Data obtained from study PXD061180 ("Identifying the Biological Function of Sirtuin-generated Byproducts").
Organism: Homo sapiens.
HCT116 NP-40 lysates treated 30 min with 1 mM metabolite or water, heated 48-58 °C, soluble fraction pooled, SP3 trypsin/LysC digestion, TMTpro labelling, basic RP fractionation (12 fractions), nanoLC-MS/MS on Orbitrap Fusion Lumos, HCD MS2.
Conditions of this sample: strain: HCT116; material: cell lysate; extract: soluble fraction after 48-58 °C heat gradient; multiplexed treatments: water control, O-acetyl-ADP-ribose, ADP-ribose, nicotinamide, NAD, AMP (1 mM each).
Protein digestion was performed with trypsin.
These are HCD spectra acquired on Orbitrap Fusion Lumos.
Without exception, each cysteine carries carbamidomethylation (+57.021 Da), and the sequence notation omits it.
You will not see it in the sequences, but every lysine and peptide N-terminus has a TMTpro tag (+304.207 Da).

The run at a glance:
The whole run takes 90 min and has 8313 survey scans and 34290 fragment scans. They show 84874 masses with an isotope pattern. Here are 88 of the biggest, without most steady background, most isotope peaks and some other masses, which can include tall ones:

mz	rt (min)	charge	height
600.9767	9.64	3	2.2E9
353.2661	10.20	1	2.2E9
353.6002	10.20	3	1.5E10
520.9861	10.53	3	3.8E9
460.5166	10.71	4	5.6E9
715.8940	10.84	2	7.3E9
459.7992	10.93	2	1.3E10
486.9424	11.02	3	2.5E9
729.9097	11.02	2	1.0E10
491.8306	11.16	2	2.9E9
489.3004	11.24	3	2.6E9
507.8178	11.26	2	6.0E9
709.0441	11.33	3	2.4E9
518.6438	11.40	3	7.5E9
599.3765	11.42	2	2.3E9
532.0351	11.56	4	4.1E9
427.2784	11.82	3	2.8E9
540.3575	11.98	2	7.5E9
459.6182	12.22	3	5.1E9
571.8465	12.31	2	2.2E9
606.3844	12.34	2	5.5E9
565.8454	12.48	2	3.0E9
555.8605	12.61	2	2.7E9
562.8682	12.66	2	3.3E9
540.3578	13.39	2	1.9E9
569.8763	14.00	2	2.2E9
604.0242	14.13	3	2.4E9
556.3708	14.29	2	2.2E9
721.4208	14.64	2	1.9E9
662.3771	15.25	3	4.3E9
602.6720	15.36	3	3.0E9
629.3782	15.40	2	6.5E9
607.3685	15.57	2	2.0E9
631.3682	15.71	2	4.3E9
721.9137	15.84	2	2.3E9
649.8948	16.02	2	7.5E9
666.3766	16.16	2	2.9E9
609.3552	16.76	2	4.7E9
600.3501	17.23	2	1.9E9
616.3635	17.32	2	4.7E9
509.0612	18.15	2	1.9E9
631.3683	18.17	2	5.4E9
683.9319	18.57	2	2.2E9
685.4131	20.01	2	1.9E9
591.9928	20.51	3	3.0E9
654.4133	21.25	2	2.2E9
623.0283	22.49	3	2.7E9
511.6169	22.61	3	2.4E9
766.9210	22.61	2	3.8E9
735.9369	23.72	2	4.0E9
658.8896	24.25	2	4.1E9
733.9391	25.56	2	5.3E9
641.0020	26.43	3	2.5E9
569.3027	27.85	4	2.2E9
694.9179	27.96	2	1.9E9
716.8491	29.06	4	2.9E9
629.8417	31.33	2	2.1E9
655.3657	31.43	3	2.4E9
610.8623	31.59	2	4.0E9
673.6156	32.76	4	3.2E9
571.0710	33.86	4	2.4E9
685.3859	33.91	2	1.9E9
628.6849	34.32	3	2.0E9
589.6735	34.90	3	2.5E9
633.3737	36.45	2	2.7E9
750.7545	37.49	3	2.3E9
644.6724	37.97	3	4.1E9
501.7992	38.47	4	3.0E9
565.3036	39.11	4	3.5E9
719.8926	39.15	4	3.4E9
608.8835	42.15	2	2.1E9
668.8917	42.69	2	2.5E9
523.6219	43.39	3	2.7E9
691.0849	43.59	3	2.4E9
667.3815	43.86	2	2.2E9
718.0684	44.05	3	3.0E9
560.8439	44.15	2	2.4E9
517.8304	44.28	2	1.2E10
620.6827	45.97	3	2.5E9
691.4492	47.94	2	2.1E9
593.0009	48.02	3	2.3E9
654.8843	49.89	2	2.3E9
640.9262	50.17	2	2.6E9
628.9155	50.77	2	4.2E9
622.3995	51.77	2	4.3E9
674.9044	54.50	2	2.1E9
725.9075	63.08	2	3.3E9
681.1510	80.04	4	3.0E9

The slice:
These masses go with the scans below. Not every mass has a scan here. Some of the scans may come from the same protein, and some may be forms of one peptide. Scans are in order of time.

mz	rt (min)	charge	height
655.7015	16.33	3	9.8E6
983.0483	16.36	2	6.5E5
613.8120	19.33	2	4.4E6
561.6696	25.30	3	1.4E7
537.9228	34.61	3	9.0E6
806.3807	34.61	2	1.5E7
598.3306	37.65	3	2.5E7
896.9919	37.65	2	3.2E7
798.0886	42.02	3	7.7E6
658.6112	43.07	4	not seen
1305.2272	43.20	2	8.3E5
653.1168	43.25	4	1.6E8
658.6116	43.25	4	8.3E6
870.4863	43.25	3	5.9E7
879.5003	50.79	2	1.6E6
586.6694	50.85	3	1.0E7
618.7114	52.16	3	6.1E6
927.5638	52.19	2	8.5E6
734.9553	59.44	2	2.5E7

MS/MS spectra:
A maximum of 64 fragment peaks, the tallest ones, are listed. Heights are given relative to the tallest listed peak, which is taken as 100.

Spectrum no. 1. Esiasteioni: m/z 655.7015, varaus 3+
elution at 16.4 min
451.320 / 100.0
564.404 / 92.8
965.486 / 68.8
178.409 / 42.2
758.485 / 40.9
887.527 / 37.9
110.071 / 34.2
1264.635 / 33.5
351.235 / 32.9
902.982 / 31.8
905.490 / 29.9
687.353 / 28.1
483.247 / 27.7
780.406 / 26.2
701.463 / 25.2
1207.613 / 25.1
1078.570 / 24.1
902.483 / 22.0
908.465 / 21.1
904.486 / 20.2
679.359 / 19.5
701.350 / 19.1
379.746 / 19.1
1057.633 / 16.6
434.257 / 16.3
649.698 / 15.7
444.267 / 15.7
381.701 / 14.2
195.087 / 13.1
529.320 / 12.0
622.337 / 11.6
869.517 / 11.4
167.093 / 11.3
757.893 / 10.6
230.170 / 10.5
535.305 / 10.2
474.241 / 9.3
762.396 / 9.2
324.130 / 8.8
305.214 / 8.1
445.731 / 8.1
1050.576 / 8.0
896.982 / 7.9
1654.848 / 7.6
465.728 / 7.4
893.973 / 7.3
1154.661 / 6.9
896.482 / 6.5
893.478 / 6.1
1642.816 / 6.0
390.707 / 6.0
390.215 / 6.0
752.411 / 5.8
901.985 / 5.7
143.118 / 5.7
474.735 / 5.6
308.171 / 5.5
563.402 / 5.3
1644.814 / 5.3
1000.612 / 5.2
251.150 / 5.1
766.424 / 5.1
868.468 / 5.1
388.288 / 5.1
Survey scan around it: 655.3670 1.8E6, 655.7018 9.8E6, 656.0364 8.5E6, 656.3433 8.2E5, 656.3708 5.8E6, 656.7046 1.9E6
Suggested sequence: ETSGTQGIEGHLK
Confidence: 99%
Close rivals: nothing close
Assignments: y1 = 451.32, y2 = 564.40, y3 = 701.46, y3^2 = 351.24, y4 = 758.49, y4^2 = 379.75, y5 = 887.53, y5^2 = 444.27, y6 = 1000.61, y7 = 1057.63, y7^2 = 529.32, y12^2 = 766.42, b1 = 434.26, b2 = 535.31, b3 = 622.34, b4 = 679.36, b5 = 780.41, b6 = 908.47, b7 = 965.49, b8 = 1078.57, b9 = 1207.61, b10 = 1264.64, b11^2 = 701.35, b12^2 = 757.89, y5-H2O = 869.52, b5-H2O = 762.40, a5 = 752.41, a8 = 1050.58, p-H2O^3 = 649.70, internal GH-CO = 167.09, internal GH = 195.09, internal HL = 251.15, internal GHL = 308.17, internal EGH = 324.13, Imm-H = 110.07, intact tag = 305.21

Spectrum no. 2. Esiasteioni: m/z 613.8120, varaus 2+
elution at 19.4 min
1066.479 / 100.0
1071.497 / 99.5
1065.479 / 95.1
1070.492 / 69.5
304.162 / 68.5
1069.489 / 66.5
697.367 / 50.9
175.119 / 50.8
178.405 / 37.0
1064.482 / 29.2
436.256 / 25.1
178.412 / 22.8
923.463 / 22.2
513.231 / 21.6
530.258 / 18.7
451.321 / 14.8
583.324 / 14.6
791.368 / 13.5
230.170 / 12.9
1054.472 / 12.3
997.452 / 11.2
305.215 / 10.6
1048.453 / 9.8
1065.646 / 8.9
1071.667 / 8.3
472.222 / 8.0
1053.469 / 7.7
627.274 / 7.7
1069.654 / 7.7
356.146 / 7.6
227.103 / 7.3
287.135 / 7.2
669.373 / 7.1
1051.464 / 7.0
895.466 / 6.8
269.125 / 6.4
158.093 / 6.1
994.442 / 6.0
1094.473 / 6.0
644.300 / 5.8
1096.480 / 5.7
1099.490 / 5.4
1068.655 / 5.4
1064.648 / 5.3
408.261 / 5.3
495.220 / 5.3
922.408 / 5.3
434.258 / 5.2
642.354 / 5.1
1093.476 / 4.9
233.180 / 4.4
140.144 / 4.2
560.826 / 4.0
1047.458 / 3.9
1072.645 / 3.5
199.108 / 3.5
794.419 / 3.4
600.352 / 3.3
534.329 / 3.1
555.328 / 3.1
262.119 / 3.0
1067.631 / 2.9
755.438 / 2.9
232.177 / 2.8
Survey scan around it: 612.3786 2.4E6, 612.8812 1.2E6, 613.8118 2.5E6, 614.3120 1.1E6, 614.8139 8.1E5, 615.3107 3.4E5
Suggested sequence: MFNPEER
Confidence: 99%
Close rivals: nothing close
Assignments: y1 = 175.12, y2 = 304.16, y4 = 530.26, y5 = 644.30, y6 = 791.37, b1 = 436.26, b2 = 583.32, b3 = 697.37, b4 = 794.42, b5 = 923.46, y1-NH3 = 158.09, y2-NH3 = 287.14, y4-NH3 = 513.23, y5-NH3 = 627.27, a1 = 408.26, a2 = 555.33, a3 = 669.37, a5 = 895.47, internal PEE = 356.15, intact tag = 305.22

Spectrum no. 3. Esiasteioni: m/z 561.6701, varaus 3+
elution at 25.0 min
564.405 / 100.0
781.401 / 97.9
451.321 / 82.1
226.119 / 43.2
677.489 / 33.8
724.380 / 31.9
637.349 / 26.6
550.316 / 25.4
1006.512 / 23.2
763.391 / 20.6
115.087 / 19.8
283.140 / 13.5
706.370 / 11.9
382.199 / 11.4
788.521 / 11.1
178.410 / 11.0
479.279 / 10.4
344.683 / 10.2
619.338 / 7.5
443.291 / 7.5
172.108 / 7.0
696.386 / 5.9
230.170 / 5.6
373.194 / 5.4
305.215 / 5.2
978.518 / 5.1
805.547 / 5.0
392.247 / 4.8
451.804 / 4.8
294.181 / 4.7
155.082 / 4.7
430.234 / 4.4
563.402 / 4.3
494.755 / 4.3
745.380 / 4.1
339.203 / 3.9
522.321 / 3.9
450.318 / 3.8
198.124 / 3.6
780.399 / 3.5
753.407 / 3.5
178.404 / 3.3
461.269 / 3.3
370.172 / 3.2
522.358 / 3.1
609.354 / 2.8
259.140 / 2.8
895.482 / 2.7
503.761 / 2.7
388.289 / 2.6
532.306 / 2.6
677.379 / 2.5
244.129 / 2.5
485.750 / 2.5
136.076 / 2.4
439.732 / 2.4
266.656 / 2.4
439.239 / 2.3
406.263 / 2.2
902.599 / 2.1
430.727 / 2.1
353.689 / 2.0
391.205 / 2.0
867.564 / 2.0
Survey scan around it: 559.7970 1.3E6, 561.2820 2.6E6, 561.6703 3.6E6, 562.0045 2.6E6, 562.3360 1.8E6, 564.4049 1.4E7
Suggested sequence: SSASSGPQILK
Confidence: 99%
Close rivals: nothing close
Assignments: y1 = 451.32, y2 = 564.41, y3 = 677.49, y4 = 805.55, y5 = 902.60, y5^2 = 451.80, b1 = 392.25, b2 = 479.28, b3 = 550.32, b4 = 637.35, b5 = 724.38, b6 = 781.40, b8 = 1006.51, y4-NH3 = 788.52, y5-NH3^2 = 443.29, b2-H2O = 461.27, b3-H2O = 532.31, b4-H2O = 619.34, b5-H2O = 706.37, b6-H2O = 763.39, a3 = 522.32, a4 = 609.35, a5 = 696.39, a6 = 753.41, a8 = 978.52, internal GP = 155.08, internal PQ-CO = 198.12, internal PQ = 226.12, internal GPQ = 283.14, internal PQI = 339.20, internal SGPQ = 370.17, intact tag = 305.22

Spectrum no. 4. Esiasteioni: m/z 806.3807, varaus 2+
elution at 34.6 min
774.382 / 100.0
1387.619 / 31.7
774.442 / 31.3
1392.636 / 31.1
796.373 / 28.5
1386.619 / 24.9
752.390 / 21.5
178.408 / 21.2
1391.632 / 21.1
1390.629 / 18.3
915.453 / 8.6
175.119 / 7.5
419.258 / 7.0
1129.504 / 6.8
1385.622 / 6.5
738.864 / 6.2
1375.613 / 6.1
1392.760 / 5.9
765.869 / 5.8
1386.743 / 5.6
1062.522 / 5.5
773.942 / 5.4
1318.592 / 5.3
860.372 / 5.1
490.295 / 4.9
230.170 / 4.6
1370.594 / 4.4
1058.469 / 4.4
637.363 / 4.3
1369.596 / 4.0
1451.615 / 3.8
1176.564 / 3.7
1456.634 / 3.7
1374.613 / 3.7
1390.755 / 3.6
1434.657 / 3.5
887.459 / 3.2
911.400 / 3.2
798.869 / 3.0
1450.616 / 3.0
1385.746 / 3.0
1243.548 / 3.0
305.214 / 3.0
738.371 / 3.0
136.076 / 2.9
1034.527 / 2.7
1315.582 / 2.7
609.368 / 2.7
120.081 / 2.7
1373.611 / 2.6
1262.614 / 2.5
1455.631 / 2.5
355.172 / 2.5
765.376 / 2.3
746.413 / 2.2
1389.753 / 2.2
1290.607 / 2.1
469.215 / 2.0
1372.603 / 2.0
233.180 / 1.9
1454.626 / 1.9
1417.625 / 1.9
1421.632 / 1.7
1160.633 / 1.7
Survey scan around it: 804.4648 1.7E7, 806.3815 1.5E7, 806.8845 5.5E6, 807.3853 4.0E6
Suggested sequence: NAFDYFNNM(+15.99)R
Confidence: 90%
Close rivals: nothing close
Assignments: y1 = 175.12, y6 = 860.37, b1 = 419.26, b2 = 490.30, b3 = 637.36, b4 = 752.39, b5 = 915.45, b6 = 1062.52, b7 = 1176.56, b8 = 1290.61, y6-CH4SO = 796.37, y7-CH4SO = 911.40, y8-CH4SO = 1058.47, y9-CH4SO = 1129.50, a3 = 609.37, a5 = 887.46, a6 = 1034.53, a8 = 1262.61, p-CH4SO^2 = 774.38, Imm-F = 120.08, Imm-Y = 136.08, intact tag = 305.21

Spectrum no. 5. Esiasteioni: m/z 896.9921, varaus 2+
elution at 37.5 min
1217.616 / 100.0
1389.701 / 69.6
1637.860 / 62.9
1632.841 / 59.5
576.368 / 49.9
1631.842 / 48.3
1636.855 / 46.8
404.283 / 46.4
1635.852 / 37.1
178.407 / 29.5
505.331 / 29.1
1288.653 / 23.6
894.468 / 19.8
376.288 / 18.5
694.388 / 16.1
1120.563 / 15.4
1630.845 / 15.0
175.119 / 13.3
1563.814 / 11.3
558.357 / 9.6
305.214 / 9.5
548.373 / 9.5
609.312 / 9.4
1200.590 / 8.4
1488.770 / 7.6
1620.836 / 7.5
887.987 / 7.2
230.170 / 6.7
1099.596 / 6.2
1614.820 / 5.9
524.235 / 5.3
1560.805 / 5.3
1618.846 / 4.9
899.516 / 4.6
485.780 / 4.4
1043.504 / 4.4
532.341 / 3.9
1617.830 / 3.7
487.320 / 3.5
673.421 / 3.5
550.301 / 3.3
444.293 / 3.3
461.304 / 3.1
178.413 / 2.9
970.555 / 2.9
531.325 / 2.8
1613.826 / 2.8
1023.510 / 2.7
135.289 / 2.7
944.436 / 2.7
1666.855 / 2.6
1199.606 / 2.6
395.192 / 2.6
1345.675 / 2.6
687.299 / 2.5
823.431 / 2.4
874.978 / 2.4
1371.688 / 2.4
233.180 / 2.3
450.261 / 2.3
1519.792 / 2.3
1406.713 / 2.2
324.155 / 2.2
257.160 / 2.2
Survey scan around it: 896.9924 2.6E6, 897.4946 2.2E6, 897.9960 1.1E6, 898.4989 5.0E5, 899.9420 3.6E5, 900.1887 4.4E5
Suggested sequence: VTAPPEAEYSGLVR
Confidence: 99%
Close rivals: nothing close
Assignments: y1 = 175.12, y4 = 444.29, y5 = 531.33, y6 = 694.39, y7 = 823.43, y8 = 894.47, y9 = 1023.51, y10 = 1120.56, y11 = 1217.62, y11^2 = 609.31, y12 = 1288.65, y13 = 1389.70, b1 = 404.28, b2 = 505.33, b3 = 576.37, b4 = 673.42, b6 = 899.52, b7 = 970.56, b8 = 1099.60, b11 = 1406.71, b12 = 1519.79, y2-NH3 = 257.16, y11-H2O = 1199.61, y11-NH3 = 1200.59, y13-H2O = 1371.69, b2-H2O = 487.32, b3-H2O = 558.36, a1 = 376.29, a3 = 548.37, p-H2O^2 = 887.99, internal PPE = 324.16, internal APPE = 395.19, internal PPEAE = 524.24, internal PPEAEY = 687.30, intact tag = 305.21

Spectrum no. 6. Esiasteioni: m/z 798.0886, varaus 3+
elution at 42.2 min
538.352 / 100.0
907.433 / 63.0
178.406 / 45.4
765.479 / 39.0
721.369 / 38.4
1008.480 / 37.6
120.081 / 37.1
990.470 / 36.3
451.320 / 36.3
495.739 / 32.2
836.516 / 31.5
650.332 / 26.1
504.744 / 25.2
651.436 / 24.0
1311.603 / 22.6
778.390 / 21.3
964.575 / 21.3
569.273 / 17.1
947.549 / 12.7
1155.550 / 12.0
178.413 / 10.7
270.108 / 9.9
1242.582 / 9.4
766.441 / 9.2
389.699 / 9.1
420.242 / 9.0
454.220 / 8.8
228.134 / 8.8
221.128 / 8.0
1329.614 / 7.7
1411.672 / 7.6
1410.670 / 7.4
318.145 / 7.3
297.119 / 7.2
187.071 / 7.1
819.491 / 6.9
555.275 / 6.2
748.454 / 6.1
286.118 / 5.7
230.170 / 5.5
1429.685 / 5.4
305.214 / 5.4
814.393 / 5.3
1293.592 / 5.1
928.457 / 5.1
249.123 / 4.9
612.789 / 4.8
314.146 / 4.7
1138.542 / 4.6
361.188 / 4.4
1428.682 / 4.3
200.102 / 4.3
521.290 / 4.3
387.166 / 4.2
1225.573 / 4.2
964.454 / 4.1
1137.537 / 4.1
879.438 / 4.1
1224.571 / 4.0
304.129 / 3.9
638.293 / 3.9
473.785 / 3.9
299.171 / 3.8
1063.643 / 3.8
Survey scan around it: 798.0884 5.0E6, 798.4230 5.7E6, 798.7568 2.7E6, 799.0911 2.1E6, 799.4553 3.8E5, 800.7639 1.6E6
Suggested sequence: DTEAGETFSSVQANLSK
Confidence: 99%
Close rivals: nothing close
Assignments: y1 = 451.32, y2 = 538.35, y3 = 651.44, y4 = 765.48, y5 = 836.52, y6 = 964.58, y7 = 1063.64, b1 = 420.24, b2 = 521.29, b3 = 650.33, b4 = 721.37, b5 = 778.39, b6 = 907.43, b7 = 1008.48, b8 = 1155.55, b9 = 1242.58, b10 = 1329.61, b11 = 1428.68, y4-NH3 = 748.45, y5-NH3 = 819.49, y6-NH3 = 947.55, y6-H2O^2 = 473.79, b7-H2O = 990.47, b8-H2O = 1137.54, b9-H2O = 1224.57, b10-H2O = 1311.60, b11-H2O = 1410.67, a6 = 879.44, internal GE = 187.07, internal QA = 200.10, internal TF-CO = 221.13, internal VQ = 228.13, internal TF = 249.12, internal VQA = 299.17, internal QAN = 314.15, Imm-F = 120.08, intact tag = 305.21, b8-H2O 13C = 1138.54, b9-H2O 13C = 1225.57, b11-H2O 13C = 1411.67, b11 13C = 1429.69

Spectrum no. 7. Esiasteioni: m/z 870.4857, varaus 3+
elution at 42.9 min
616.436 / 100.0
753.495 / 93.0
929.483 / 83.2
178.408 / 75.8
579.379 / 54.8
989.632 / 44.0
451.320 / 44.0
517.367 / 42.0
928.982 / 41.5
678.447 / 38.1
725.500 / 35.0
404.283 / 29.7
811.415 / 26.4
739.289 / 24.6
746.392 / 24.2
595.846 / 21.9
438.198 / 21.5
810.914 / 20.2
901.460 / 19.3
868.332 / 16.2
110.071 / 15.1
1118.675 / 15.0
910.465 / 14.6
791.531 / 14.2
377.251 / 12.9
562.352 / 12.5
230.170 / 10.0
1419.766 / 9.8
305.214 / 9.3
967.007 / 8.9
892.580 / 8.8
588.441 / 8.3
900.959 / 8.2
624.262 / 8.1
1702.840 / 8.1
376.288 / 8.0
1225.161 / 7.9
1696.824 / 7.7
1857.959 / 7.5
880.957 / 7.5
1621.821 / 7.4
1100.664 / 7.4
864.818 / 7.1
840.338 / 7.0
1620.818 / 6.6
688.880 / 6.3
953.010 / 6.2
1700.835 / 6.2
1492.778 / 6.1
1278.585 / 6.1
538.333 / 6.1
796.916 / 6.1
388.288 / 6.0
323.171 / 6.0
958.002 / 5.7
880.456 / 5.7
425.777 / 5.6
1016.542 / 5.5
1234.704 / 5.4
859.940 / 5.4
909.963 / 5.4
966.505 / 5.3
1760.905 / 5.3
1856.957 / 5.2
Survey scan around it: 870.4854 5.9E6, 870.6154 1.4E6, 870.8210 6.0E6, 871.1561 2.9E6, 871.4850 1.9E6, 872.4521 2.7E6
Suggested sequence: VLVHPPQDGEDEPTLVQK
Confidence: 99%
Close rivals: nothing close
Assignments: y1 = 451.32, y2 = 579.38, y3 = 678.45, y4 = 791.53, y5 = 892.58, y6 = 989.63, y7 = 1118.68, y10 = 1419.77, y13^2 = 880.46, y14 = 1856.96, y14^2 = 928.98, b1 = 404.28, b2 = 517.37, b3 = 616.44, b4 = 753.50, b4^2 = 377.25, b5^2 = 425.78, b7^2 = 538.33, b8^2 = 595.85, b10^2 = 688.88, b11^2 = 746.39, b12 = 1620.82, b12^2 = 810.91, b14^2 = 909.96, b15^2 = 966.51, y2-NH3 = 562.35, y7-H2O = 1100.66, b13-NH3 = 1700.84, b14-H2O^2 = 900.96, a1 = 376.29, a3 = 588.44, a4 = 725.50, p-NH3^3 = 864.82, internal PPQ = 323.17, internal PPQD = 438.20, internal PPQDGE = 624.26, Imm-H = 110.07, intact tag = 305.21, b12^2 13C = 811.42, y13^2 13C = 880.96, y14^2 13C = 929.48, b15^2 13C = 967.01, b12 13C = 1621.82, y14 13C = 1857.96

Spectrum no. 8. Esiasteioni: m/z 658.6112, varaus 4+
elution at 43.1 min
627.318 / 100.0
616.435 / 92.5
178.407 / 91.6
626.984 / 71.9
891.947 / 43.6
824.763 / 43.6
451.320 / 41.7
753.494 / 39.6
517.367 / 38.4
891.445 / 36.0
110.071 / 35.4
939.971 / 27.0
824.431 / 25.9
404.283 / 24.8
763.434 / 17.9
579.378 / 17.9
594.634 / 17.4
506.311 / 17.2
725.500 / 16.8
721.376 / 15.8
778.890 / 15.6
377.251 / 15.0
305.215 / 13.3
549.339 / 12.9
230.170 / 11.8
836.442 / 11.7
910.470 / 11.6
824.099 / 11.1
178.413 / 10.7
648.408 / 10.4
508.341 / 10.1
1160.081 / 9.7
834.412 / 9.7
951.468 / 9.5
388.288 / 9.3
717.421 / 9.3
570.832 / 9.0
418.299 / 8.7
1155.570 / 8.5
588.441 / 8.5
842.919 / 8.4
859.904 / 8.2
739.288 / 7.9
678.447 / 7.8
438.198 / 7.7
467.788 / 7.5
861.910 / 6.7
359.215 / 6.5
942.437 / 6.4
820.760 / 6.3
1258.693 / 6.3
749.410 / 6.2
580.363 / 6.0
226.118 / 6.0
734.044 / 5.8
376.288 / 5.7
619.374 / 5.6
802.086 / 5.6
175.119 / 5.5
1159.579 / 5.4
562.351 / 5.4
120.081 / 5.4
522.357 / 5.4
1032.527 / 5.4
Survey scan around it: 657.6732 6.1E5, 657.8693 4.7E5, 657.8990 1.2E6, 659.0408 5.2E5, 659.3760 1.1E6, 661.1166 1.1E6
Against scan 7, the neutral mass is about 21.98 Da heavier. Recurring here: scan 7's b1, b2, b3, b4, b4^2, y1, y2 and y3. Shifted by that mass, divided by the ion's charge: scan 7's y13^2 to 891.45, y14^2 to 939.97.
Suggested sequence: VLVHPPQDGEDEPTLVQK plus a sodium ion in place of a proton (+21.982 Da), site not determined
Confidence: 90%
Close rivals: nothing close
Assignments: y1 = 451.32, y2 = 579.38, y3 = 678.45, y7^2 = 570.83, y10^2 = 721.38, y11^2 = 778.89, y12^2 = 842.92, y13^2 = 891.45, y14^2 = 939.97, b1 = 404.28, b2 = 517.37, b3 = 616.44, b4 = 753.49, b4^2 = 377.25, y2-NH3 = 562.35, y12-NH3^2 = 834.41, b13-NH3^2 = 861.91, a1 = 376.29, a3 = 588.44, a4 = 725.50, internal PPQD = 438.20, Imm-H = 110.07, intact tag = 305.22, y13^2 13C = 891.95

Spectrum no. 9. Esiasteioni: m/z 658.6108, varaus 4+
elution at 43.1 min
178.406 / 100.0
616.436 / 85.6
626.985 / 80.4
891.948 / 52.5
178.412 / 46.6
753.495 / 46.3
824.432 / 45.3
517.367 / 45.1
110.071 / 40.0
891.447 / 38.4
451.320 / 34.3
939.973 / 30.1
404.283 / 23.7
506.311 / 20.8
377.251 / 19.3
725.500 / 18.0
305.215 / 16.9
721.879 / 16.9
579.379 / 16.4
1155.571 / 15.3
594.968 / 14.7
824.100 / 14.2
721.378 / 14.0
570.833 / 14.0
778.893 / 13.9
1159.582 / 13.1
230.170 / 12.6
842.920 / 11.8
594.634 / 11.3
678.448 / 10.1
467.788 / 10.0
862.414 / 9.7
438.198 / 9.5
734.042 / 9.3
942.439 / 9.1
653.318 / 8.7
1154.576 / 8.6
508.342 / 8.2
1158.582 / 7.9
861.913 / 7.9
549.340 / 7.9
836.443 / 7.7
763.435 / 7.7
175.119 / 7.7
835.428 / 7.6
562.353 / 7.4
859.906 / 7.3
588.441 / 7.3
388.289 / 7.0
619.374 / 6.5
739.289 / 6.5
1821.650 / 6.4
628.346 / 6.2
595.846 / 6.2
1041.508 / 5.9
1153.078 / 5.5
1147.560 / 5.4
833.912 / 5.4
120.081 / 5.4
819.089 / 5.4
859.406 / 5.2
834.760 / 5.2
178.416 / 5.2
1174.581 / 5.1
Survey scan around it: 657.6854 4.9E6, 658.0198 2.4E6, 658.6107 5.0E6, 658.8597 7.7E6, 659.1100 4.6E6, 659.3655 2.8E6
The same precursor as scan 8 and at about the same time. The peaks in common include scan 8's y2, y3, y7^2, y10^2, y11^2, y12^2, y13^2 and y14^2.
Suggested sequence: VLVHPPQDGEDEPTLVQK and a sodium ion in place of a proton (+21.982 Da), position not fixed by the fragments
Confidence: 90%
Close rivals: nothing close
Assignments: y1 = 451.32, y2 = 579.38, y3 = 678.45, y7^2 = 570.83, y8^2 = 628.35, y10^2 = 721.38, y11^2 = 778.89, y12^2 = 842.92, y13^2 = 891.45, y14^2 = 939.97, b1 = 404.28, b2 = 517.37, b3 = 616.44, b4 = 753.50, b4^2 = 377.25, b8^2 = 595.85, y2-NH3 = 562.35, y12-H2O^2 = 833.91, b13-NH3^2 = 861.91, a3 = 588.44, a4 = 725.50, internal PPQD = 438.20, Imm-H = 110.07, intact tag = 305.22, y10^2 13C = 721.88, b13-NH3^2 13C = 862.41, y13^2 13C = 891.95

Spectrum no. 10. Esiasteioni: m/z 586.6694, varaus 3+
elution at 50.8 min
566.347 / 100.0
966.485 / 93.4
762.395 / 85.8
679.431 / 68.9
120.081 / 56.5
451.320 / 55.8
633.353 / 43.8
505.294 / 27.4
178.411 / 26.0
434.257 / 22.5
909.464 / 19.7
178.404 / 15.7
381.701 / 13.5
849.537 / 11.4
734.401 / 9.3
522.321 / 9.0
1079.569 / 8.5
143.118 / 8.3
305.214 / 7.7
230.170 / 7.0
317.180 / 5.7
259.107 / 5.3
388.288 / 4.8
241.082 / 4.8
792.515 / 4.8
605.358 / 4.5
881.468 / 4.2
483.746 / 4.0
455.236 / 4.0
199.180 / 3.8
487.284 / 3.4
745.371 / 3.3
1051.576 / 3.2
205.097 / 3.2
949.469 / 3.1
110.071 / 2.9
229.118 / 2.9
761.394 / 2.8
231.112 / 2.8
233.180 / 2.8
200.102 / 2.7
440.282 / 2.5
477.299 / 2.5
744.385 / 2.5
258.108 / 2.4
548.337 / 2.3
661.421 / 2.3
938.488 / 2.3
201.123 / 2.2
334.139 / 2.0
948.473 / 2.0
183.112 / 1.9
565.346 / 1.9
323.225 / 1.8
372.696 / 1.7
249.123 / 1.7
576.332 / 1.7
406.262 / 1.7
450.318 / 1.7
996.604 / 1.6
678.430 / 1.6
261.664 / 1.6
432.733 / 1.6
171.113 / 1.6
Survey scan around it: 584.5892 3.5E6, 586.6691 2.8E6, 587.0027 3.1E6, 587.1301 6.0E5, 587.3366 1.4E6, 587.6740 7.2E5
Suggested sequence: EAQEFGILDK
Confidence: 99%
Close rivals: nothing close
Assignments: y1 = 451.32, y2 = 566.35, y3 = 679.43, y4 = 792.52, y5 = 849.54, y6 = 996.60, b1 = 434.26, b2 = 505.29, b3 = 633.35, b4 = 762.40, b5 = 909.46, b6 = 966.49, b7 = 1079.57, y2-H2O = 548.34, y3-H2O = 661.42, b2-H2O = 487.28, b4-H2O = 744.39, b4-NH3 = 745.37, b6-H2O = 948.47, a1 = 406.26, a2 = 477.30, a3 = 605.36, a4 = 734.40, a5 = 881.47, a6 = 938.49, a7 = 1051.58, internal GI-CO = 143.12, internal GI = 171.11, internal AQ = 200.10, internal LD-CO = 201.12, internal FG = 205.10, internal LD = 229.12, internal QE = 258.11, internal EFG = 334.14, Imm-F = 120.08, intact tag = 305.21

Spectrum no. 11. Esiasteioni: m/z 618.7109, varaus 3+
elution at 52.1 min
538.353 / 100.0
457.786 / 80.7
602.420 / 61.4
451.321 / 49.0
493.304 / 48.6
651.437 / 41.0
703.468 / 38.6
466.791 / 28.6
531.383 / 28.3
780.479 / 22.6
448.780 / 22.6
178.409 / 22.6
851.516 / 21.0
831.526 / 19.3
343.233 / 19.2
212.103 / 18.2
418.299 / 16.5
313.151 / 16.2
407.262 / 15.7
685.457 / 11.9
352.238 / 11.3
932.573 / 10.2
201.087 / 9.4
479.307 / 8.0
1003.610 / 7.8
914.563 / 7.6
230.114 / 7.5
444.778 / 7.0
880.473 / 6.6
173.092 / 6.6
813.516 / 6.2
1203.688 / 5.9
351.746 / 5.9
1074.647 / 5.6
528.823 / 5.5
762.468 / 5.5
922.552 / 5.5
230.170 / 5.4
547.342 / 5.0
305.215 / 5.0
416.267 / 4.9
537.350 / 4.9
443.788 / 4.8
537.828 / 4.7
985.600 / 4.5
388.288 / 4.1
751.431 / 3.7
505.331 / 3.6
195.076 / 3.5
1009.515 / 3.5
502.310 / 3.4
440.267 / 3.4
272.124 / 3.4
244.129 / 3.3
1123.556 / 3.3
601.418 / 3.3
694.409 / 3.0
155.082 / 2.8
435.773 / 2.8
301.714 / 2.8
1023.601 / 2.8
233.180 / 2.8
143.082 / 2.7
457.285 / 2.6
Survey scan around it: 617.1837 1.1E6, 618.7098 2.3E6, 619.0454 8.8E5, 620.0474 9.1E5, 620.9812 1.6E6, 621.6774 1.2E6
Suggested sequence: LLATQTAAELSK
Confidence: 99%
Close rivals: nothing close
Assignments: y1 = 451.32, y2 = 538.35, y3 = 651.44, y4 = 780.48, y5 = 851.52, y6 = 922.55, y7 = 1023.60, b1 = 418.30, b2 = 531.38, b3 = 602.42, b4 = 703.47, b5 = 831.53, b6 = 932.57, b7 = 1003.61, b8 = 1074.65, b9 = 1203.69, y4-H2O = 762.47, b4-H2O = 685.46, b5-H2O = 813.52, b6-H2O = 914.56, b7-H2O = 985.60, internal AA = 143.08, internal AT-H2O = 155.08, internal AT = 173.09, internal AE = 201.09, internal TQ-H2O = 212.10, internal TQ = 230.11, internal TAA = 244.13, internal AAE = 272.12, intact tag = 305.22

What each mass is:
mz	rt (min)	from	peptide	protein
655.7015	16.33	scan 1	ETSGTQGIEGHLK	NDUFV3
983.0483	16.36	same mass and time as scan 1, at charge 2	ETSGTQGIEGHLK	NDUFV3
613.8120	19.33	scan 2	MFNPEER	ITGA5
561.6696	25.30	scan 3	SSASSGPQILK	ITGA5
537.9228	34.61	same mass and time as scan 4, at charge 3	NAFDYFNNM(+15.99)R	WDR44
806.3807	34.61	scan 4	NAFDYFNNM(+15.99)R	WDR44
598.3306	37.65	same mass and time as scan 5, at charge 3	VTAPPEAEYSGLVR	ITGA5
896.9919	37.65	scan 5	VTAPPEAEYSGLVR	ITGA5
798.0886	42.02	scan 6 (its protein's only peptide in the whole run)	DTEAGETFSSVQANLSK	RFC1 (rests on one peptide)
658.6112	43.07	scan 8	VLVHPPQDGEDEPTLVQK with a sodium ion in place of a proton (+21.982 Da) (unlocalised)	CLPP
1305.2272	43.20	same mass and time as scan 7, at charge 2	VLVHPPQDGEDEPTLVQK	CLPP
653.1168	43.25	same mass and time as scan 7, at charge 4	VLVHPPQDGEDEPTLVQK	CLPP
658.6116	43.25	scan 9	VLVHPPQDGEDEPTLVQK + a sodium ion in place of a proton (+21.982 Da) (site open)	CLPP
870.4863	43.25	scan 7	VLVHPPQDGEDEPTLVQK	CLPP
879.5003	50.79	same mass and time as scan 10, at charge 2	EAQEFGILDK	CLPP
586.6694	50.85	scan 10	EAQEFGILDK	CLPP
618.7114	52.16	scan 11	LLATQTAAELSK	NDUFV3
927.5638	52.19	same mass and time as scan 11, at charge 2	LLATQTAAELSK	NDUFV3
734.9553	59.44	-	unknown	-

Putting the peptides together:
- Scans 1 and 11: 2 peptides of Isoform 2 of NADH dehydrogenase [ubiquinone] flavoprotein 3, mitochondrial (NDUFV3, P56181-2). These scans cover residues 67-78 and 353-365 of its 473 residues.
- Scans 2, 3 and 5: 3 peptides of Integrin alpha-5 (ITGA5, P08648). These scans cover residues 505-511, 695-708 and 900-910 of its 1049 residues.
- Scans 7, 8, 9 and 10: 2 peptides of ATP-dependent Clp protease proteolytic subunit, mitochondrial (CLPP, Q16740). These scans cover residues 234-261 of its 277 residues.